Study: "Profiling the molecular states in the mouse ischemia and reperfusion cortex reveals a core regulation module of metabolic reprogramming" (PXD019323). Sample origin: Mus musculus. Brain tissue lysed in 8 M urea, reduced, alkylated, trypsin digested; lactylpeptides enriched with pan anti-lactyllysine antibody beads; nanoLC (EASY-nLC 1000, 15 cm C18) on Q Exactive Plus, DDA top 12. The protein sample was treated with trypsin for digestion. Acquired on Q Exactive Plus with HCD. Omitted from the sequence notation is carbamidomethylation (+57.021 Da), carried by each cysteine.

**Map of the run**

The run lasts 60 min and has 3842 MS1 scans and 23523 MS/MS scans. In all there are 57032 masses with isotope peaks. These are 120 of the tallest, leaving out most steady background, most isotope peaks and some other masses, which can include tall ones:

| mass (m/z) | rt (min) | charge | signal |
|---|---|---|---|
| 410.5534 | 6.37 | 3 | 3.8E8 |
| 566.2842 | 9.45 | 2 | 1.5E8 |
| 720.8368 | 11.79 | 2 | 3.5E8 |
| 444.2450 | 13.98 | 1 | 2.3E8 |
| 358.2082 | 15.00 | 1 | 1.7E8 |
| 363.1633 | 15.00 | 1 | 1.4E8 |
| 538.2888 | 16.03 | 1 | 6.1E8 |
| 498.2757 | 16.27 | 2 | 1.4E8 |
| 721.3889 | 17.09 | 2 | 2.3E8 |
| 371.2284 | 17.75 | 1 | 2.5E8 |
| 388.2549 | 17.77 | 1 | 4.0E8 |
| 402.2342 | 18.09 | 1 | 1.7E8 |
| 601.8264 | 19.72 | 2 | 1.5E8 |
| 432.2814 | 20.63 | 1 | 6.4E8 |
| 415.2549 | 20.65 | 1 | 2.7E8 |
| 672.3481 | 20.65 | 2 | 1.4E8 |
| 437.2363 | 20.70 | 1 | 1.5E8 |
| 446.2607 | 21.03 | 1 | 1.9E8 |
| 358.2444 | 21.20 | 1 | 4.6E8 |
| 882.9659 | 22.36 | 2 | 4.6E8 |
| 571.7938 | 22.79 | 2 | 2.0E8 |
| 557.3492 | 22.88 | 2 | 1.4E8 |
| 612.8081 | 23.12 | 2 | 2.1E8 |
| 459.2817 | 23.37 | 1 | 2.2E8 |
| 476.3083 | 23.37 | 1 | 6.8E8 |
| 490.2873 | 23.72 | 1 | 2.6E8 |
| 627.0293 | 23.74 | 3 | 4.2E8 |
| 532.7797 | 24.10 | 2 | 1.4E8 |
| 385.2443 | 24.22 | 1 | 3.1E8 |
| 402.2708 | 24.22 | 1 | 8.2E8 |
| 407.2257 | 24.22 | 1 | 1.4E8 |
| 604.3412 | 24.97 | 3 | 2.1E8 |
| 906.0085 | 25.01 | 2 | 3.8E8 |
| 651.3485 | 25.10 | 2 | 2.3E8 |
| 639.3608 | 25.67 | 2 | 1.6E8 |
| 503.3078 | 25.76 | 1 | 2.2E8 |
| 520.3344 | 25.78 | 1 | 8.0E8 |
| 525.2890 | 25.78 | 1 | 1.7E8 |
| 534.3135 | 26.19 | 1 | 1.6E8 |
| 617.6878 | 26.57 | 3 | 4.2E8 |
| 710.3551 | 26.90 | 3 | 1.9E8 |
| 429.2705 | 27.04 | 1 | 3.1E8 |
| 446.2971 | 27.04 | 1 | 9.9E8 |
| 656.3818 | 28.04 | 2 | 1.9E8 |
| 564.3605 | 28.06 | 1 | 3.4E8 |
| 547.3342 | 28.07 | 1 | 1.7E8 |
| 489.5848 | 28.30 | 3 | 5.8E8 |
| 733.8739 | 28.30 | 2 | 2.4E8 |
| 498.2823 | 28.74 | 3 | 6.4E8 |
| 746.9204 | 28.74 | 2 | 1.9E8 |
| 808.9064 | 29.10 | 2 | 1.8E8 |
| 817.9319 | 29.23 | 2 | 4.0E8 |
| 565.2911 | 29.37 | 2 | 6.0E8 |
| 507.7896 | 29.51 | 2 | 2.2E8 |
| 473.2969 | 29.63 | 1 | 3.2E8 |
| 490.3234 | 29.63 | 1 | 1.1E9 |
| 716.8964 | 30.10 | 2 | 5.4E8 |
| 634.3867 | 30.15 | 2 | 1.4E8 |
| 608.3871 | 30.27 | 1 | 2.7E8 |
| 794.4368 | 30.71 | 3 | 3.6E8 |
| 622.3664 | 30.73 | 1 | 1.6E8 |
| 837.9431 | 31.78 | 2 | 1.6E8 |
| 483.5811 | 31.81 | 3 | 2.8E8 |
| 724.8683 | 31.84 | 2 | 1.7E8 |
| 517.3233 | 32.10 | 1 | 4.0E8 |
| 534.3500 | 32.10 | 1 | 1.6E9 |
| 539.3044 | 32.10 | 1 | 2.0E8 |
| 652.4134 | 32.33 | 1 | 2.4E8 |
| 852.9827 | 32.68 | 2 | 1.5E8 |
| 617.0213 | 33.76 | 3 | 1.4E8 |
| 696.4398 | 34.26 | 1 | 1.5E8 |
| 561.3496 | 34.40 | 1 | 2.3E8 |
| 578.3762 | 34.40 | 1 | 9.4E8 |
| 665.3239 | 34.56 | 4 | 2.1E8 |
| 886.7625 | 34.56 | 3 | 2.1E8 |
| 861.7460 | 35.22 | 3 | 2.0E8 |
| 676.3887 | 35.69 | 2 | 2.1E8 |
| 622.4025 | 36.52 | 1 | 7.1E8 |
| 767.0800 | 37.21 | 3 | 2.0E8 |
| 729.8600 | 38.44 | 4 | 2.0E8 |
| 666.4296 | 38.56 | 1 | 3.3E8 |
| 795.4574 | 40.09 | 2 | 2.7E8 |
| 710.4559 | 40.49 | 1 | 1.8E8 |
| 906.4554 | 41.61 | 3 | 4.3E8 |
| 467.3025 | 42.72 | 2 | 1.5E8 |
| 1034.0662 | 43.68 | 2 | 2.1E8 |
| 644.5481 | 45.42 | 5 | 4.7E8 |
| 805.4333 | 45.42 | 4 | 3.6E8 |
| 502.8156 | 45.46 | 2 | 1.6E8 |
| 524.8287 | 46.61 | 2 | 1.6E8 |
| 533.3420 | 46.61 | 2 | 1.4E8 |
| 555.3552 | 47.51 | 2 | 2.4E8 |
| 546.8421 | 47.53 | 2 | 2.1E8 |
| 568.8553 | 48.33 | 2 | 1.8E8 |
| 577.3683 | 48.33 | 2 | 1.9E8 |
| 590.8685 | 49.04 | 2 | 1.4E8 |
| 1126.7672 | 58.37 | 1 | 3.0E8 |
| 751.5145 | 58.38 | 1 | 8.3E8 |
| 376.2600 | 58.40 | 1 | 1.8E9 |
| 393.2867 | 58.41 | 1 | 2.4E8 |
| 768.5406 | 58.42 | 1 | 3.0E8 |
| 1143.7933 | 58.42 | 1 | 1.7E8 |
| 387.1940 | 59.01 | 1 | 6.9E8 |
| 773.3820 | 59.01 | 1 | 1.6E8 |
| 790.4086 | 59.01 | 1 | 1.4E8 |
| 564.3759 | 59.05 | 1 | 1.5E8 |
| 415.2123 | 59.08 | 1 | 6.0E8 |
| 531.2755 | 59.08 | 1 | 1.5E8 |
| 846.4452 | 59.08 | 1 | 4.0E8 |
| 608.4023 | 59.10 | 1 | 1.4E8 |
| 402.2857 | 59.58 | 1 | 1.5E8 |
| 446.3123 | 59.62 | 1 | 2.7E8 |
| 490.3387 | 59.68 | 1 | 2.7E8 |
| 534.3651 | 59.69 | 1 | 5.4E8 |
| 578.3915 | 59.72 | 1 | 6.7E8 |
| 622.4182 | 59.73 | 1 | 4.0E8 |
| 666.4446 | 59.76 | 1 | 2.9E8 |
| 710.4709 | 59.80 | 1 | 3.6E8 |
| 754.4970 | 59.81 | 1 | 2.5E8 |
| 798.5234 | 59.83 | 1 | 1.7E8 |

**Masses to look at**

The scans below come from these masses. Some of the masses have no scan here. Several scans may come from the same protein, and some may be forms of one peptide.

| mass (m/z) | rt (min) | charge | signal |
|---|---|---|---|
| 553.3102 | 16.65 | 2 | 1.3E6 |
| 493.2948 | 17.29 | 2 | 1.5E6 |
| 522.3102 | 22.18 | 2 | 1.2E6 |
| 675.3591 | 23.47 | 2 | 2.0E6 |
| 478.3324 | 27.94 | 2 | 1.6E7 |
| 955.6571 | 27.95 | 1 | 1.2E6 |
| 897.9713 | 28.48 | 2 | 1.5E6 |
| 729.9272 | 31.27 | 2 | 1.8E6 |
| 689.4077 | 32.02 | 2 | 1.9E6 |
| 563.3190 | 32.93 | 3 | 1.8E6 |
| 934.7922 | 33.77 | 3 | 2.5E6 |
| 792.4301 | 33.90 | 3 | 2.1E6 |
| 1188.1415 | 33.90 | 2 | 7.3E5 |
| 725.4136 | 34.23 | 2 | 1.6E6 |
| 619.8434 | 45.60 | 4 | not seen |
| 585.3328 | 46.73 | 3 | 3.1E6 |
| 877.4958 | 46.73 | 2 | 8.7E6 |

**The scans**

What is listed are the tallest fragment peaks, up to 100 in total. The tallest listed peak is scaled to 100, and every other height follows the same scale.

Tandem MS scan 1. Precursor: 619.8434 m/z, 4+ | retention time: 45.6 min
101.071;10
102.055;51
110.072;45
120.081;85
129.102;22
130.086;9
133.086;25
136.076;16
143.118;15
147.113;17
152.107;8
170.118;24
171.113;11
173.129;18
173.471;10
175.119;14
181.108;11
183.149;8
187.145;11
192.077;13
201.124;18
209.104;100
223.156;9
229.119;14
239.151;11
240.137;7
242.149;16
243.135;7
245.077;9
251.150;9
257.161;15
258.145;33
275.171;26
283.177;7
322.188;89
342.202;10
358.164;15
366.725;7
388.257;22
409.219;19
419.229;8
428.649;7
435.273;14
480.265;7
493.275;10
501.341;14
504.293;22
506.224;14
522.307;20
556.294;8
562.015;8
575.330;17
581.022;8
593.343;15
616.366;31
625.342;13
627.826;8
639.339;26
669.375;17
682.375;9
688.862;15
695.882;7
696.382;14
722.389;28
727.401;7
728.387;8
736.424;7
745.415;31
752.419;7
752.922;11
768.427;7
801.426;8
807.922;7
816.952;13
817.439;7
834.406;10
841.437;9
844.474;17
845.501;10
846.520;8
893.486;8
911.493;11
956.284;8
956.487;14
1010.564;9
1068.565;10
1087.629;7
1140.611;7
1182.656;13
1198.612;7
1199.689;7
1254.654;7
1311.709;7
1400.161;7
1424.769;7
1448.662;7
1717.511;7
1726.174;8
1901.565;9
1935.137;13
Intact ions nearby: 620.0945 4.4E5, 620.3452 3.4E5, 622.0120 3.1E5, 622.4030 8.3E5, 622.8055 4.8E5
Call: AHILSAEFGK(+86.04)HLLEVEDLLQK - fairly confident, 90%
Matched peaks: 101.071 imm(Q), 102.055 imm(E), 110.072 imm(H), 120.081 imm(F), 129.102 y1-H2O, 130.086 y1-NH3, 147.113 y1, 173.129 int LS-CO, 181.108 a2, 201.124 int LS, 209.104 b2, 223.156 int HI-CO, 229.119 int EV, 242.149 int LQ, 243.135 int LE, 245.077 int ED, 251.150 int HI, 257.161 y2-H2O, 258.145 y2-NH3, 275.171 y2, 322.188 b3, 342.202 int LEV, 358.164 int EVE, 388.257 y3, 409.219 int GK(+86.04)H, 419.229 int FGK(+86.04), 435.273 b4, 493.275 int HLLE, 501.341 y4, 504.293 b5-H2O, 522.307 b5, 556.294 int FGK(+86.04)H, 575.330 b6-H2O, 593.343 b6, 616.366 y5, 639.339 b11²⁺, 695.882 b12²⁺, 722.389 b7, 727.401 y6-H2O, 728.387 y6-NH3, 745.415 y6, 752.419 b13²⁺, 752.922 b13²⁺ isotope, 807.922 b14-H2O²⁺, 816.952 b14²⁺, 844.474 y7, 956.487 y8-NH3, 1140.611 b10, 1182.656 y10-NH3, 1199.689 y10

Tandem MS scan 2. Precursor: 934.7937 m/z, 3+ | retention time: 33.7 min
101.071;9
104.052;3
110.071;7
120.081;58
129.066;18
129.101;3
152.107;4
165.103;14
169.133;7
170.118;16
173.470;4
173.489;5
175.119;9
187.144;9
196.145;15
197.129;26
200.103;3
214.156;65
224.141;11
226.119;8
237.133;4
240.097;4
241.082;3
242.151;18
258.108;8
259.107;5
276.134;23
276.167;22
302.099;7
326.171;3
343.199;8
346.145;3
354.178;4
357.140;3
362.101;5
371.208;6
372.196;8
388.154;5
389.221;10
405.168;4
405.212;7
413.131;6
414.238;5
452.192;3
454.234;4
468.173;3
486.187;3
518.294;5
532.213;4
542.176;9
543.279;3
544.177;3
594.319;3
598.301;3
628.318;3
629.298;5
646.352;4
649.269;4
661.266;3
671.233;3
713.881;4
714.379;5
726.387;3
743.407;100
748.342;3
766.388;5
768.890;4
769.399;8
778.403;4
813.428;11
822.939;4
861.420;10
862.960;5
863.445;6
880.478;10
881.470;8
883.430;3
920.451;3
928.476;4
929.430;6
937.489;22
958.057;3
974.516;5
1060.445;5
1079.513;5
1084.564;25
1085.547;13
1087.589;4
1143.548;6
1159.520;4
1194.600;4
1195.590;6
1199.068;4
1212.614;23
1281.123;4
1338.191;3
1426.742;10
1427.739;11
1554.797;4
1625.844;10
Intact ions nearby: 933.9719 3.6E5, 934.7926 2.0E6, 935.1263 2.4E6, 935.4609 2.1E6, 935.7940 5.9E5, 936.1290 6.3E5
Call: QIFQEADDMVAQK(+86.04)QFGHPQIETR - fairly confident, 90%
Matched peaks: 101.071 a1, 104.052 imm(M), 110.071 imm(H), 120.081 imm(F), 175.119 y1, 200.103 int AQ, 214.156 a2, 224.141 b2-H2O, 226.119 int PQ, 240.097 int QE-H2O, 242.151 b2, 258.108 int QE, 276.134 int FQ, 276.167 y2, 302.099 int ADD, 343.199 int QK(+86.04), 346.145 int DMV, 362.101 int DDM, 371.208 b3-H2O, 372.196 b3-NH3, 389.221 b3, 405.212 y3, 414.238 int AQK(+86.04), 518.294 y4, 598.301 y10-NH3²⁺, 628.318 b5-H2O, 629.298 b5-NH3, 646.352 y5, 713.881 y11²⁺, 714.379 y11²⁺ isotope, 726.387 y6-NH3, 743.407 y6, 768.890 y12-H2O²⁺, 769.399 y12-NH3²⁺, 813.428 y13²⁺, 862.960 y14²⁺, 863.445 y7-NH3, 880.478 y7, 920.451 y8-NH3, 928.476 y15²⁺, 937.489 y8, 1060.445 b9-H2O, 1084.564 y9, 1143.548 y19²⁺, 1159.520 b10-H2O, 1194.600 y10-H2O, 1195.590 y10-NH3, 1199.068 y20-NH3²⁺, 1212.614 y10, 1281.123 y21²⁺, 1426.742 y11, 1427.739 y11 isotope, 1554.797 y12, 1625.844 y13

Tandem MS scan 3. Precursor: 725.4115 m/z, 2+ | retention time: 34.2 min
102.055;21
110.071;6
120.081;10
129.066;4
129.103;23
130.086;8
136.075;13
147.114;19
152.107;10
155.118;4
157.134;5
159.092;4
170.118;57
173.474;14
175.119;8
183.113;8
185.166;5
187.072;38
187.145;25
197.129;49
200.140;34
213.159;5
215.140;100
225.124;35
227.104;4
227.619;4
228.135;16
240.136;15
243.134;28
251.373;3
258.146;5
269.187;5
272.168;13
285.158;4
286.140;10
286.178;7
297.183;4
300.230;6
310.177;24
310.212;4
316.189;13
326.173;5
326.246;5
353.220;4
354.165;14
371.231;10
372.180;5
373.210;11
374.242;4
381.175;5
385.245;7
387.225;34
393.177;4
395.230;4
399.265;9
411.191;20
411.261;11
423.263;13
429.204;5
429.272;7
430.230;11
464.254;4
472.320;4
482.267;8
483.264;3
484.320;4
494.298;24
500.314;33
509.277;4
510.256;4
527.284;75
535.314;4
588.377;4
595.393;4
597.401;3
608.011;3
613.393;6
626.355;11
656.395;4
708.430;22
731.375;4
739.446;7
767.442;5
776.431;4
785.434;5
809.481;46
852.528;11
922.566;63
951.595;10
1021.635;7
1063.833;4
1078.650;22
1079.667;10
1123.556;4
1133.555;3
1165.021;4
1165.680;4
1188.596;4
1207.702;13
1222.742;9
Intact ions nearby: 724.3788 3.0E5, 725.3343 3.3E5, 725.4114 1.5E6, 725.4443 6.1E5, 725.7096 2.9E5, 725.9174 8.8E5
Call: ELEGVITK(+86.04)AIYK - fairly confident, 90%
Matched peaks: 102.055 a1, 129.103 y1-H2O, 130.086 y1-NH3, 136.075 imm(Y), 147.114 y1, 215.140 a2, 225.124 b2-H2O, 243.134 b2, 286.140 int EGV, 310.177 y2, 354.165 b3-H2O, 371.231 int GVIT, 372.180 b3, 387.225 int TK(+86.04)A, 399.265 int K(+86.04)AI, 411.191 b4-H2O, 411.261 int ITK(+86.04)-H2O, 423.263 y3, 429.204 b4, 429.272 int ITK(+86.04), 494.298 y4, 500.314 int ITK(+86.04)A, 510.256 b5-H2O, 708.430 y5, 809.481 y6, 922.566 y7, 1021.635 y8, 1078.650 y9, 1207.702 y10

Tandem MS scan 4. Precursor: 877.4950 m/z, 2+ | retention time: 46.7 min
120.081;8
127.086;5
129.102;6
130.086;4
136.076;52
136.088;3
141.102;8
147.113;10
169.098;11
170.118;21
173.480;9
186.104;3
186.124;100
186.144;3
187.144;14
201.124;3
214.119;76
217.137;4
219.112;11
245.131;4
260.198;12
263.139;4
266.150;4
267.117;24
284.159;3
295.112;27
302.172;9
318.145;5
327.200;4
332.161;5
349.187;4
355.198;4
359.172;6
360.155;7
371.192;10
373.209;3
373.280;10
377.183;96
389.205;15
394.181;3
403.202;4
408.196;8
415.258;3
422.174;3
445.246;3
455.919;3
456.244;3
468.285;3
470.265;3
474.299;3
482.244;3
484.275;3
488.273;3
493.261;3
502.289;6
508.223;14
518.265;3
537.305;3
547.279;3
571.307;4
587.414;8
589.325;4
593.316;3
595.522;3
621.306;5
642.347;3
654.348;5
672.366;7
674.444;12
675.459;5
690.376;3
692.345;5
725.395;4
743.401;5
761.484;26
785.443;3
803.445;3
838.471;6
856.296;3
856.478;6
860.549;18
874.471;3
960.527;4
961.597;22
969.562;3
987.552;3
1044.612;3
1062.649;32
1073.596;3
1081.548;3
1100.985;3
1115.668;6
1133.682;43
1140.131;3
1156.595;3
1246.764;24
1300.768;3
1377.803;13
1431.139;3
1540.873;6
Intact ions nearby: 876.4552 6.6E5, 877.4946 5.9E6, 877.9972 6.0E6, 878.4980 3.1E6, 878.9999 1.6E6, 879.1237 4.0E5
Call: NVYMLATTVSSK(+86.04)ILK - fairly confident, 90%
Matched peaks: 129.102 y1-H2O, 130.086 y1-NH3, 136.076 imm(Y), 147.113 y1, 186.124 a2, 201.124 int TV, 214.119 b2, 217.137 int ML-CO, 245.131 int ML, 260.198 y2, 263.139 int VY, 267.117 int YM-CO, 284.159 int SK(+86.04)-H2O, 295.112 int YM, 302.172 int SK(+86.04), 349.187 a3, 359.172 b3-H2O, 360.155 b3-NH3, 371.192 int SSK(+86.04)-H2O, 373.209 int ATTV, 373.280 y3, 377.183 b3, 389.205 int SSK(+86.04), 394.181 int VYM, 408.196 int YML, 415.258 int SK(+86.04)I, 488.273 int VSSK(+86.04), 502.289 int SSK(+86.04)I, 508.223 b4, 587.414 y4, 593.316 a5, 621.306 b5, 674.444 y5, 692.345 b6, 761.484 y6, 860.549 y7, 961.597 y8, 1062.649 y9, 1115.668 y10-H2O, 1133.682 y10, 1246.764 y11, 1377.803 y12, 1540.873 y13

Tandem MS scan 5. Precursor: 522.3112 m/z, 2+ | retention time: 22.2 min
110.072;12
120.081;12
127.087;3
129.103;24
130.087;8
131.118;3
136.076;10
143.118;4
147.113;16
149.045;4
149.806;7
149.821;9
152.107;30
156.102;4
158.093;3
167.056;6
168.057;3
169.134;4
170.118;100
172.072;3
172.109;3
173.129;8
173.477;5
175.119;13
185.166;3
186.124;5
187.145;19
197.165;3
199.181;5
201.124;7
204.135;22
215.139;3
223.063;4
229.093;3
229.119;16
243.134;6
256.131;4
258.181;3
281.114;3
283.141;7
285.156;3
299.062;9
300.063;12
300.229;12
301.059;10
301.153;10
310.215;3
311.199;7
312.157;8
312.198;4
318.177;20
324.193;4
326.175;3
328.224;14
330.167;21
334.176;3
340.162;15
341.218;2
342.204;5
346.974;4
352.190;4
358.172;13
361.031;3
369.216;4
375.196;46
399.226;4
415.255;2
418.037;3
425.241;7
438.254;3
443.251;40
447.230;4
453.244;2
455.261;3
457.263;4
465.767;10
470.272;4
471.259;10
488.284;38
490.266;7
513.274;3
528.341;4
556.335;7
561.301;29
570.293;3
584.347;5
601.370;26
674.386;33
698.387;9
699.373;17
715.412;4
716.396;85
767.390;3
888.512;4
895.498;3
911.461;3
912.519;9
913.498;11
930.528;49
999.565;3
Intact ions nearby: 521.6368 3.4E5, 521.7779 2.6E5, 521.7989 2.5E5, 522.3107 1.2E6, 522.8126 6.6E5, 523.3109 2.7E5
Call: IK(+86.04)DLLGNGK - fairly confident, 90%
Matched peaks: 129.103 y1-H2O, 130.087 y1-NH3, 147.113 y1, 172.072 int GN, 186.124 y2-H2O, 201.124 int DL-CO, 204.135 y2, 229.093 int GNG, 229.119 int DL, 285.156 int LGN, 300.229 a2, 301.153 y3-NH3, 310.215 b2-H2O, 311.199 b2-NH3, 318.177 y3, 328.224 b2, 330.167 int K(+86.04)D, 342.204 int DLL, 358.172 y4-NH3, 375.196 y4, 399.226 int DLLG, 415.255 a3, 425.241 b3-H2O, 443.251 b3, 465.767 y8²⁺, 471.259 y5-NH3, 488.284 y5, 528.341 a4, 556.335 b4, 584.347 y6-NH3, 601.370 y6, 698.387 y7-H2O, 699.373 y7-NH3, 716.396 y7, 912.519 y8-H2O, 913.498 y8-NH3, 930.528 y8

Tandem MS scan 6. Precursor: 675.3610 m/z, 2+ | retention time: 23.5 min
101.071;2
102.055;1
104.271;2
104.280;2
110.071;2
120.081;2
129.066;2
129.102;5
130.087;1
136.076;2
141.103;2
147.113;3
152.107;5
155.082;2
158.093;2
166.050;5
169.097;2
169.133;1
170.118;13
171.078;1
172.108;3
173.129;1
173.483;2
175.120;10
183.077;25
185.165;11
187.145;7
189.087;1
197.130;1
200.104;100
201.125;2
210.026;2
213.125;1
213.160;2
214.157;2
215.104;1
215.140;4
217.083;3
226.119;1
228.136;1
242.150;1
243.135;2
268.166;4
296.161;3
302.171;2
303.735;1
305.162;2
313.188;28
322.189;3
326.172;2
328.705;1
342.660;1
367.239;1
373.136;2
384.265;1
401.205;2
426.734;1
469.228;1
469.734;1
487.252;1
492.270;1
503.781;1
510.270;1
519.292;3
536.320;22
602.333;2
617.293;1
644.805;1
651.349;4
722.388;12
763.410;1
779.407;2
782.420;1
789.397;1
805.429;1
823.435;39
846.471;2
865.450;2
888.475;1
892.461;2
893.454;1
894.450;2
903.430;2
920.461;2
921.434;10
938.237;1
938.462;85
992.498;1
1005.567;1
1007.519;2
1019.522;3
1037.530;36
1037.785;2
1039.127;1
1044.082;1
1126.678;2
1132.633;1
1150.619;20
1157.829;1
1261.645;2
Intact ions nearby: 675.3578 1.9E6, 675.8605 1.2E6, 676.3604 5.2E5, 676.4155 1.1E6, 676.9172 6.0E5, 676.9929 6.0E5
Call: AQLVDTADK(+86.04)FR - fairly confident, 90%
Matched peaks: 101.071 imm(Q), 120.081 imm(F), 158.093 y1-NH3, 172.108 a2, 175.120 y1, 183.077 b2-NH3, 185.165 int LV-CO, 189.087 int DT-CO, 200.104 b2, 213.160 int LV, 214.157 int QL-CO, 215.104 int VD, 217.083 int DT, 242.150 int QL, 296.161 b3-NH3, 305.162 y2-NH3, 313.188 b3, 322.189 y2, 401.205 int ADK(+86.04), 469.734 y7²⁺, 519.292 y3-NH3, 536.320 y3, 651.349 y4, 722.388 y5, 805.429 y6-H2O, 823.435 y6, 921.434 y7-NH3, 938.462 y7, 1019.522 y8-H2O, 1037.530 y8, 1150.619 y9, 1261.645 y10-NH3

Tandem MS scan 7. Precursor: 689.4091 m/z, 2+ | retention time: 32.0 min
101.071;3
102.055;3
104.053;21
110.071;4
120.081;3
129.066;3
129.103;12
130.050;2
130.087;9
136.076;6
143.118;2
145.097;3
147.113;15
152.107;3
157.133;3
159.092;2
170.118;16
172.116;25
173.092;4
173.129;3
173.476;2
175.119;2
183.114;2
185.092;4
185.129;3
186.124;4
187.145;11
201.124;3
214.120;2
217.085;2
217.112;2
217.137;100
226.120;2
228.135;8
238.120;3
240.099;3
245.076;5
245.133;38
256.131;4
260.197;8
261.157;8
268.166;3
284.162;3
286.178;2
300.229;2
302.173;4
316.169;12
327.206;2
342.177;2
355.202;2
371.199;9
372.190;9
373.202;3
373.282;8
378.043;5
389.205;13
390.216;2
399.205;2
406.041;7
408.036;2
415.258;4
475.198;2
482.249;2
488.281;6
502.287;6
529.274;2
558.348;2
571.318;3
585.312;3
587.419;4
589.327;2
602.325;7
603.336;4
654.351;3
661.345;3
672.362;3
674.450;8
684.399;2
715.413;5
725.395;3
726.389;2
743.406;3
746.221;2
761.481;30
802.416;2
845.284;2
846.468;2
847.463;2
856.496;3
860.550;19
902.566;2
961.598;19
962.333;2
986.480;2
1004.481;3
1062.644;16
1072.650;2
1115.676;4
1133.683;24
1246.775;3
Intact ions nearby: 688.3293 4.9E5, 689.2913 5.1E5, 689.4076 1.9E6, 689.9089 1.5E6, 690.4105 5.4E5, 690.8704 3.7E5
Relative to scan 4, the neutral mass is about 376.17 Da lighter. Recurring here: scan 4's y4, y5, y6, y7, y8, y9, y10 and y11. Moved by the same mass: scan 4's b5 to 245.133 (b2 here), b6 to 316.169 (b3 here).
Call: MLATTVSSK(+86.04)ILK - fairly confident, 90%
Matched peaks: 104.053 imm(M), 129.103 y1-H2O, 130.087 y1-NH3, 145.097 int AT-CO, 147.113 y1, 157.133 int LA-CO, 173.092 int AT, 173.129 int TV-CO, 183.114 int TV-H2O, 185.129 int LA, 201.124 int TV, 217.137 a2, 245.133 b2, 260.197 y2, 268.166 int LAT-H2O, 284.162 int SK(+86.04)-H2O, 286.178 int LAT, 302.173 int SK(+86.04), 316.169 b3, 373.282 y3, 389.205 int SSK(+86.04), 399.205 b4-H2O, 415.258 int SK(+86.04)I, 502.287 int SSK(+86.04)I, 587.419 y4, 674.450 y5, 761.481 y6, 860.550 y7, 961.598 y8, 1062.644 y9, 1115.676 y10-H2O, 1133.683 y10, 1246.775 y11

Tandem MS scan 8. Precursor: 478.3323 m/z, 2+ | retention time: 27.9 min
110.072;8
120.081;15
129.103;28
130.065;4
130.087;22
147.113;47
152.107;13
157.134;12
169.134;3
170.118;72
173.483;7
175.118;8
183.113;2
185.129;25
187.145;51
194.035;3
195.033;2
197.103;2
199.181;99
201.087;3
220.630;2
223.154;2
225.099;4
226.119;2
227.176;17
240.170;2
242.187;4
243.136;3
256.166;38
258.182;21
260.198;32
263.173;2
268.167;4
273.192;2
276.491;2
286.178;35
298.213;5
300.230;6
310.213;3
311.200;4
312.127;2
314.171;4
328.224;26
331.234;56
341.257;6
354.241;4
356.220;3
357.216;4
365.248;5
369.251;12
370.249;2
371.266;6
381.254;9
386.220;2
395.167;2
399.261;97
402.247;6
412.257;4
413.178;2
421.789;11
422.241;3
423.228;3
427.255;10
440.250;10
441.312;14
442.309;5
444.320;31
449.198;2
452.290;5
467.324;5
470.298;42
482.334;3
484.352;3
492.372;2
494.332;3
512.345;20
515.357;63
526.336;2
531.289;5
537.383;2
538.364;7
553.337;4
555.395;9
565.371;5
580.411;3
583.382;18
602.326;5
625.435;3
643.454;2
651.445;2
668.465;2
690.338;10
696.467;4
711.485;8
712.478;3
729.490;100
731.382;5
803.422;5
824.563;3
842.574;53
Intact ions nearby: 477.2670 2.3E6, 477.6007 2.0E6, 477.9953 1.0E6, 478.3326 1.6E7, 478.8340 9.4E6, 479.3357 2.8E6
Call: ILK(+86.04)AIALK - fairly confident, 90%
Matched peaks: 129.103 y1-H2O, 130.087 y1-NH3, 147.113 y1, 157.134 int AI-CO, 185.129 int AI, 199.181 a2, 227.176 b2, 242.187 y2-H2O, 256.166 int AIA, 258.182 y5²⁺, 260.198 y2, 286.178 int K(+86.04)A, 298.213 int IAL, 300.230 int LK(+86.04)-CO, 328.224 int LK(+86.04), 331.234 y3, 365.248 y6²⁺, 369.251 int AIAL, 399.261 int LK(+86.04)A, 421.789 y7²⁺, 441.312 b3, 444.320 y4, 470.298 int K(+86.04)AIA, 484.352 a4, 494.332 b4-H2O, 512.345 b4, 515.357 y5, 625.435 b5, 696.467 b6, 729.490 y6, 842.574 y7

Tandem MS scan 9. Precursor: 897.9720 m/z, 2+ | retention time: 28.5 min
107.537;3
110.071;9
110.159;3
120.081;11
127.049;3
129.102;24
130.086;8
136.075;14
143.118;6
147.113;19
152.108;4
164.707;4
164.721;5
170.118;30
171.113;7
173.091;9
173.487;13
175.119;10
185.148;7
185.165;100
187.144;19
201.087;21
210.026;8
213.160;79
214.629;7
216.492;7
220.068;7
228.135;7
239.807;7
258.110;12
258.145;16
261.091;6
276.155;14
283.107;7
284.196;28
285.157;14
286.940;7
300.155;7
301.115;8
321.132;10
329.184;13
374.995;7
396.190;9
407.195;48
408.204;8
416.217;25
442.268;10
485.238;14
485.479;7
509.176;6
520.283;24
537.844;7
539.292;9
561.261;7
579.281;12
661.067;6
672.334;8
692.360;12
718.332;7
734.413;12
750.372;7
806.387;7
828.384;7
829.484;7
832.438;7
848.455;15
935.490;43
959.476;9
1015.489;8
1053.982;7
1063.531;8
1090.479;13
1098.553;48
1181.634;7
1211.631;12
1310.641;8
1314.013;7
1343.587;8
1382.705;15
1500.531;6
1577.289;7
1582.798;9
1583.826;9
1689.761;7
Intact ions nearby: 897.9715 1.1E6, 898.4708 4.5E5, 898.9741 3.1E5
Call: LVAEGNLYSNK(+86.04)IMEK - fairly confident, 90%
Matched peaks: 129.102 y1-H2O, 130.086 y1-NH3, 136.075 imm(Y), 143.118 int VA-CO, 147.113 y1, 171.113 int VA, 173.091 int AE-CO, 185.165 a2, 201.087 int AE, 213.160 b2, 228.135 int NL, 258.110 int AEG, 258.145 y2-H2O, 261.091 int ME, 276.155 y2, 284.196 b3, 285.157 int GNL, 300.155 int VAE, 301.115 int EGN, 329.184 int NK(+86.04), 407.195 y3, 416.217 int SNK(+86.04), 442.268 int NK(+86.04)I, 520.283 y4, 579.281 int YSNK(+86.04), 734.413 y5, 832.438 y14-H2O²⁺, 848.455 y6, 935.490 y7, 1098.553 y8, 1211.631 y9, 1382.705 y11, 1582.798 y13

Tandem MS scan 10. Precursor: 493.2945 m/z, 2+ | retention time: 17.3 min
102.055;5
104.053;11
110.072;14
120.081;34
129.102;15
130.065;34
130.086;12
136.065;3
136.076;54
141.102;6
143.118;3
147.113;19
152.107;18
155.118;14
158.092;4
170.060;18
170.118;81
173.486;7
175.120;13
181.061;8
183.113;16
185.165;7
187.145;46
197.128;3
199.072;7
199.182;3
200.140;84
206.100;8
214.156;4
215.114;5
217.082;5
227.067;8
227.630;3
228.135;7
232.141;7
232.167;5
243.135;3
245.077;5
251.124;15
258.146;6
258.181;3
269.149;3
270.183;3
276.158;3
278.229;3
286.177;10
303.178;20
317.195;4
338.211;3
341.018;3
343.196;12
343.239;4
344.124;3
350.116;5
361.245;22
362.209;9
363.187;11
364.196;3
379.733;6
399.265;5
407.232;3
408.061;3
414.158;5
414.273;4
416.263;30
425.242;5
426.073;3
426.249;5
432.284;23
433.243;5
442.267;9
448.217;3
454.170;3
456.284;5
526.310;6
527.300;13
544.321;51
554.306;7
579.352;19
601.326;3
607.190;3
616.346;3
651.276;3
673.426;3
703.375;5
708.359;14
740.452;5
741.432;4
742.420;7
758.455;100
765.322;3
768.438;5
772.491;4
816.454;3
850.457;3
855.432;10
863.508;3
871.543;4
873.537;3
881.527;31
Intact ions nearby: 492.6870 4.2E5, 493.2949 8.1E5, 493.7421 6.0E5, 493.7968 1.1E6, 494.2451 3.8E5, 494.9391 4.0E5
Call: NIK(+86.04)QLAGR - fairly confident, 90%
Matched peaks: 158.092 y1-NH3, 175.120 y1, 200.140 a2, 215.114 y2-NH3, 228.135 b2, 232.141 y2, 303.178 y3, 379.733 y6²⁺, 414.273 a3, 416.263 y4, 425.242 b3-NH3, 442.267 b3, 456.284 int IK(+86.04)Q, 527.300 y5-NH3, 544.321 y5, 741.432 y6-NH3, 758.455 y6, 871.543 y7

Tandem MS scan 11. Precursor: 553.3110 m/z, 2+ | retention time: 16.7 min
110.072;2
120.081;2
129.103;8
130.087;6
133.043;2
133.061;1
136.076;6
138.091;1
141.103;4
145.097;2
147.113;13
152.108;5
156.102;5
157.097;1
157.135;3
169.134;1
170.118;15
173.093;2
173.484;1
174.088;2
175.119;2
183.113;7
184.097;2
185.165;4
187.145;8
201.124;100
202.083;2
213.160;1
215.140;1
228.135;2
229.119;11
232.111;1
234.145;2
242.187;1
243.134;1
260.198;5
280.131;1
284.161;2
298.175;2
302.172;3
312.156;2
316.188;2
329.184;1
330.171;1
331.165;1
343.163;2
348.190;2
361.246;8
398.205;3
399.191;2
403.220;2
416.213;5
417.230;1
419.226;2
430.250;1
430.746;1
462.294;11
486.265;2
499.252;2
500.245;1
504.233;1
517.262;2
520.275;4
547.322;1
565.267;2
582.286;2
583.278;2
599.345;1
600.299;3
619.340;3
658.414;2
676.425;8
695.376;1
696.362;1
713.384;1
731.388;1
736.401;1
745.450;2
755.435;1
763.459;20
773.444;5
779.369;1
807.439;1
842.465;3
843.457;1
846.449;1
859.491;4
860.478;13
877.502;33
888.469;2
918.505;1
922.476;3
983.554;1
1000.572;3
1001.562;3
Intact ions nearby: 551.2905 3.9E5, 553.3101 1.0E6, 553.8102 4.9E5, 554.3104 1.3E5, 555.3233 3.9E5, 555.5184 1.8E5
Call: DLNSK(+86.04)TTLK - fairly confident, 90%
Matched peaks: 129.103 y1-H2O, 130.087 y1-NH3, 147.113 y1, 174.088 int NS-CO, 187.145 int TL-CO, 201.124 a2, 202.083 int NS, 215.140 int TL, 228.135 int LN, 229.119 b2, 242.187 y2-H2O, 260.198 y2, 284.161 int SK(+86.04)-H2O, 298.175 int K(+86.04)T-H2O, 302.172 int SK(+86.04), 316.188 int K(+86.04)T, 343.163 b3, 361.246 y3, 398.205 int NSK(+86.04)-H2O, 403.220 int SK(+86.04)T, 416.213 int NSK(+86.04), 430.250 y7-H2O²⁺, 430.746 y7-NH3²⁺, 462.294 y4, 517.262 int NSK(+86.04)T, 658.414 y5-H2O, 676.425 y5, 745.450 y6-H2O, 763.459 y6, 859.491 y7-H2O, 860.478 y7-NH3, 877.502 y7

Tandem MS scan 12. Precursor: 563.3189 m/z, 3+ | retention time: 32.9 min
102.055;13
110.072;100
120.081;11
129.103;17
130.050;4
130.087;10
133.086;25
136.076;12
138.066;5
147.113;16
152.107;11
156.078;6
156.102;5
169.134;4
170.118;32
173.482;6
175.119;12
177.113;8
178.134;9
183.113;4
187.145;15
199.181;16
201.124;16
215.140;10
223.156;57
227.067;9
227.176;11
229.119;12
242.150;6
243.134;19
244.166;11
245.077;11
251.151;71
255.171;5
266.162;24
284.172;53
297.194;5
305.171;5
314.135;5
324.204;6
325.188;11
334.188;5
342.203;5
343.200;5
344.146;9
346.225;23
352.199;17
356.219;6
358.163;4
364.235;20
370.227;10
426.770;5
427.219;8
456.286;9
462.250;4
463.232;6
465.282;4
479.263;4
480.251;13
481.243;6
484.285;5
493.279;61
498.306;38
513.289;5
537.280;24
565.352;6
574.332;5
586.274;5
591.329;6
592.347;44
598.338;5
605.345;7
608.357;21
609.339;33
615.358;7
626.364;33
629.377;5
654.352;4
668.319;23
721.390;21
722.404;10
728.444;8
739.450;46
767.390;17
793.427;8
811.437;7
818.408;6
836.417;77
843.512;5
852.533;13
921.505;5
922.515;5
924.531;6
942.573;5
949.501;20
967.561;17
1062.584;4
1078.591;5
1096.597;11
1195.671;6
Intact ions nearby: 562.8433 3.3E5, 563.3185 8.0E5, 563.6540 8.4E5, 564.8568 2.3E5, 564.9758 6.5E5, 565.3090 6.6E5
Call: HLLEVEDLLQK(+86.04)HK - fairly confident, 90%
Matched peaks: 102.055 imm(E), 110.072 imm(H), 129.103 y1-H2O, 130.087 y1-NH3, 147.113 y1, 199.181 int LL-CO, 201.124 int EV-CO, 215.140 int LE-CO, 223.156 a2, 227.067 int ED-H2O, 227.176 int LL, 229.119 int EV, 242.150 int LQ, 243.134 int LE, 245.077 int ED, 251.151 b2, 266.162 y2-H2O, 284.172 y2, 305.171 y4-NH3²⁺, 324.204 int K(+86.04)H-CO, 342.203 int LEV, 343.200 int QK(+86.04), 344.146 int VED, 346.225 b3-H2O, 352.199 int K(+86.04)H, 356.219 int LLE, 358.163 int EVE, 364.235 b3, 370.227 y5²⁺, 426.770 y6²⁺, 456.286 int LQK(+86.04), 465.282 a4, 484.285 y7²⁺, 493.279 b4, 498.306 y3, 574.332 b5-H2O, 592.347 b5, 598.338 y9²⁺, 608.357 y4-H2O, 609.339 y4-NH3, 626.364 y4, 654.352 y10-NH3²⁺, 721.390 b6, 739.450 y5, 818.408 b7-H2O, 836.417 b7, 852.533 y6, 921.505 a8, 922.515 a8 isotope, 949.501 b8, 967.561 y7, 1062.584 b9, 1078.591 y8-H2O, 1096.597 y8, 1195.671 y9

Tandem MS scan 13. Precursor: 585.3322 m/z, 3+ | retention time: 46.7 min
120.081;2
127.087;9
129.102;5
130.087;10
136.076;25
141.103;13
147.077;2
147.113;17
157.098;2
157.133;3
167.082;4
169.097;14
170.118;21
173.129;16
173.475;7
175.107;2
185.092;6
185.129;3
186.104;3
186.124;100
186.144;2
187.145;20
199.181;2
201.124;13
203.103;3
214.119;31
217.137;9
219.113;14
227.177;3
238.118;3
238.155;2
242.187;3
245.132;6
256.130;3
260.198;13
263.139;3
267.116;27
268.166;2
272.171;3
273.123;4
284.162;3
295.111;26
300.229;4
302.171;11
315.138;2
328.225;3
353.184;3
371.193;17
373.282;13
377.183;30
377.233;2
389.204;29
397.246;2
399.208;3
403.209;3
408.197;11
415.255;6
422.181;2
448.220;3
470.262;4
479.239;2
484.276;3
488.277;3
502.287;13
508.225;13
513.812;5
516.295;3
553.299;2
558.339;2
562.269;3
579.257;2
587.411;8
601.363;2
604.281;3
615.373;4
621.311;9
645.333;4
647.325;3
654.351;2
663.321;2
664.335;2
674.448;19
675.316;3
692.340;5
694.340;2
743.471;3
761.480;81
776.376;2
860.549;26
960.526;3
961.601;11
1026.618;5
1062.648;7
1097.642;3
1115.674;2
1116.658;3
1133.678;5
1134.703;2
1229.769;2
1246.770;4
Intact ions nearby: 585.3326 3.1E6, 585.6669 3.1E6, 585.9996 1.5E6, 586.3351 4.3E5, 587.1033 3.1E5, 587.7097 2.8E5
Same neutral mass as scan 4, at another charge and at about the same time. Shared peaks include that scan's y4, y5, y6, y7, y8, y9, y10 and y11.
Call: NVYMLATTVSSK(+86.04)ILK - fairly confident, 90%
Matched peaks: 129.102 y1-H2O, 130.087 y1-NH3, 136.076 imm(Y), 147.113 y1, 157.133 int LA-CO, 173.129 int TV-CO, 175.107 int TT-CO, 185.092 int TT-H2O, 185.129 int LA, 186.124 a2, 187.145 y3²⁺, 199.181 int IL-CO, 201.124 int TV, 203.103 int TT, 214.119 b2, 217.137 int ML-CO, 227.177 int IL, 242.187 y2-H2O, 245.132 int ML, 260.198 y2, 263.139 int VY, 267.116 int YM-CO, 284.162 int SK(+86.04)-H2O, 295.111 int YM, 300.229 int K(+86.04)I-CO, 302.171 int SK(+86.04), 328.225 int K(+86.04)I, 371.193 int SSK(+86.04)-H2O, 373.282 y3, 377.183 b3, 389.204 int SSK(+86.04), 397.246 int SK(+86.04)I-H2O, 408.197 int YML, 415.255 int SK(+86.04)I, 488.277 int VSSK(+86.04), 502.287 int SSK(+86.04)I, 508.225 b4, 558.339 y10-H2O²⁺, 587.411 y4, 604.281 b5-NH3, 615.373 y11-NH3²⁺, 621.311 b5, 674.448 y5, 675.316 b6-NH3, 692.340 b6, 743.471 y6-H2O, 761.480 y6, 776.376 b7-NH3, 860.549 y7, 961.601 y8, 1062.648 y9, 1115.674 y10-H2O, 1116.658 y10-NH3, 1133.678 y10, 1246.770 y11

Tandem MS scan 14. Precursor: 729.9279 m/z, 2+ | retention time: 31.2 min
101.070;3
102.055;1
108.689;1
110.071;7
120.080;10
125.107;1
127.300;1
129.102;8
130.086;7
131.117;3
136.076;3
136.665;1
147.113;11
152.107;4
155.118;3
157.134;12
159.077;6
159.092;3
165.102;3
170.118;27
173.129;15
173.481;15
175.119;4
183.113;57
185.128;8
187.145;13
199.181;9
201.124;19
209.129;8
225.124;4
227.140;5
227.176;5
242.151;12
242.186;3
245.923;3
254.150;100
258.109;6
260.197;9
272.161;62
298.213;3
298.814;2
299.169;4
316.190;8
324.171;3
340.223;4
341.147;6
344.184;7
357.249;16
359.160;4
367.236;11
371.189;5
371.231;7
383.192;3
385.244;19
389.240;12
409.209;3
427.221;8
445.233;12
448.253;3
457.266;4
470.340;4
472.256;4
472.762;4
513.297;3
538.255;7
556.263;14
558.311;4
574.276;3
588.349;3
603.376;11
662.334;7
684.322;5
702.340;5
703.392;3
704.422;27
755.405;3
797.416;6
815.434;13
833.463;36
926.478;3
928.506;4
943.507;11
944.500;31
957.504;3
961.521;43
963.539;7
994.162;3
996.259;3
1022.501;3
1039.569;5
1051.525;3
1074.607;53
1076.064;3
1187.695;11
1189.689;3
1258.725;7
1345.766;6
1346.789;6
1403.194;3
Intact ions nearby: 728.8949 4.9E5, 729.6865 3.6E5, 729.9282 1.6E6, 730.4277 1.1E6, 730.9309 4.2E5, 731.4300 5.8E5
Call: LSALLQETK(+86.04)ELK - fairly confident, 90%
Matched peaks: 101.070 imm(Q), 102.055 imm(E), 129.102 y1-H2O, 130.086 y1-NH3, 147.113 y1, 157.134 int AL-CO, 159.077 int SA, 173.129 a2, 183.113 b2-H2O, 185.128 int AL, 199.181 int LL-CO, 201.124 b2, 227.176 int LL, 242.151 int LQ, 242.186 y2-H2O, 254.150 b3-H2O, 258.109 int QE, 260.197 y2, 272.161 b3, 298.213 int ALL, 316.190 int TK(+86.04), 341.147 int QET-H2O, 344.184 int K(+86.04)E, 357.249 a4, 359.160 int QET, 367.236 b4-H2O, 371.231 y3-H2O, 385.244 b4, 389.240 y3, 427.221 int ETK(+86.04)-H2O, 445.233 int ETK(+86.04), 457.266 int K(+86.04)EL, 472.256 y7-H2O²⁺, 472.762 y7-H2O²⁺ isotope, 558.311 int TK(+86.04)EL, 574.276 int ETK(+86.04)E, 603.376 y4, 704.422 y5, 833.463 y6, 943.507 y7-H2O, 944.500 y7-NH3, 961.521 y7, 1074.607 y8, 1187.695 y9, 1258.725 y10, 1345.766 y11

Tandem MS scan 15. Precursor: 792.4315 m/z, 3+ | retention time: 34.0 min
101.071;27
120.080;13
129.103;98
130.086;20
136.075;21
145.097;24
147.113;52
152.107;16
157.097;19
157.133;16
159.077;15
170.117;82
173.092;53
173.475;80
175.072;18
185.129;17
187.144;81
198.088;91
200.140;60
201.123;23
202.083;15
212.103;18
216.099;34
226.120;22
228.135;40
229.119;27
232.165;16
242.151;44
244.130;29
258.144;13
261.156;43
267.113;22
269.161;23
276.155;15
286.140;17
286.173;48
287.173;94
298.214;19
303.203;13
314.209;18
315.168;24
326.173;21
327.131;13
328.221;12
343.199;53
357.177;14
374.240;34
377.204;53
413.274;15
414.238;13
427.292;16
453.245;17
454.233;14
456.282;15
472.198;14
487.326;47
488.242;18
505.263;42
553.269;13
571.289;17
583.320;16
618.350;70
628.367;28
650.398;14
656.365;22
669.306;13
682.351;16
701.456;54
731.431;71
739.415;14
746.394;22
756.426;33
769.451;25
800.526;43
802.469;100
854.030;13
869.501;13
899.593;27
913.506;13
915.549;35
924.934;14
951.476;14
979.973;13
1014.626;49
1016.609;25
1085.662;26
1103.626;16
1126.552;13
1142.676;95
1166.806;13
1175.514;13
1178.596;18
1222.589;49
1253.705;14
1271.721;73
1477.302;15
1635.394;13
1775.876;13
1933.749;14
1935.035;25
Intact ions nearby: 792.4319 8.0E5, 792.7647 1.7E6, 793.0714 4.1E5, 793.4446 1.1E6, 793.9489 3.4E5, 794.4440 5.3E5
Call: TAIQK(+86.04)QLDSSNSTIAILQTEK - fairly confident, 90%
Matched peaks: 101.071 imm(Q), 129.103 y1-H2O, 130.086 y1-NH3, 145.097 a2, 147.113 y1, 173.092 b2, 244.130 y4-H2O²⁺, 258.144 y2-H2O, 276.155 y2, 286.173 b3, 298.214 int IAI, 343.199 int LQT, 357.177 int QLD, 377.204 y3, 414.238 b4, 456.282 int IQK(+86.04), 488.242 y4-NH3, 505.263 y4, 571.289 b10-NH3²⁺, 618.350 y5, 628.367 b5, 731.431 y6, 756.426 b6, 802.469 y7, 869.501 b7, 915.549 y8, 1016.609 y9, 1103.626 y10

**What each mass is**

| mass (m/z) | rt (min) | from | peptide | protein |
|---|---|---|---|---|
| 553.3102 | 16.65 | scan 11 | DLNSK(+86.04)TTLK | Pgm2l1 |
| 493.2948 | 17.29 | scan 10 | NIK(+86.04)QLAGR | Sptb |
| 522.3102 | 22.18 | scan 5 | IK(+86.04)DLLGNGK | Pgm2l1 |
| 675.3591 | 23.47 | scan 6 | AQLVDTADK(+86.04)FR | Sptb |
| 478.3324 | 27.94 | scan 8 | ILK(+86.04)AIALK | Pgm2l1 |
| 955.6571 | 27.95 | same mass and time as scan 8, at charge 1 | ILK(+86.04)AIALK | Pgm2l1 |
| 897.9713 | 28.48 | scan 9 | LVAEGNLYSNK(+86.04)IMEK | Sptb |
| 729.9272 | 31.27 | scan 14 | LSALLQETK(+86.04)ELK | Uso1 |
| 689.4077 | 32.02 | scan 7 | MLATTVSSK(+86.04)ILK | Pgm2l1 |
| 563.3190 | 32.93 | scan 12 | HLLEVEDLLQK(+86.04)HK | Sptb |
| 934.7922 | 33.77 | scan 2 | QIFQEADDMVAQK(+86.04)QFGHPQIETR | Sptb |
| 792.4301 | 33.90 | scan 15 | TAIQK(+86.04)QLDSSNSTIAILQTEK | Uso1 |
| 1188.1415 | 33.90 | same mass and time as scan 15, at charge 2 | TAIQK(+86.04)QLDSSNSTIAILQTEK | Uso1 |
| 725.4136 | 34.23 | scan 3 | ELEGVITK(+86.04)AIYK | Uso1 |
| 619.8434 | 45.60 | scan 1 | AHILSAEFGK(+86.04)HLLEVEDLLQK | Sptb |
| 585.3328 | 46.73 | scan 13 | NVYMLATTVSSK(+86.04)ILK | Pgm2l1 |
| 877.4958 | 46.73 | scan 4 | NVYMLATTVSSK(+86.04)ILK | Pgm2l1 |

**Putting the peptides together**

- Scans 1, 2, 6, 9, 10 and 12: 6 peptides of Spectrin beta chain, erythrocytic (Sptb, P15508). These scans cover residues 541-563, 687-709, 1226-1240, 1631-1638 and 1888-1898 of its 2128 residues.
- Scans 3, 14 and 15: 3 peptides of General vesicular transport factor p115 (Uso1, Q9Z1Z0). These scans cover residues 619-630, 850-861 and 872-892 of its 959 residues.
- Scans 4, 5, 7, 8, 11 and 13: 5 peptides of Glucose 1,6-bisphosphate synthase (Pgm2l1, Q8CAA7). These scans cover residues 251-259, 380-399 and 418-426 of its 621 residues.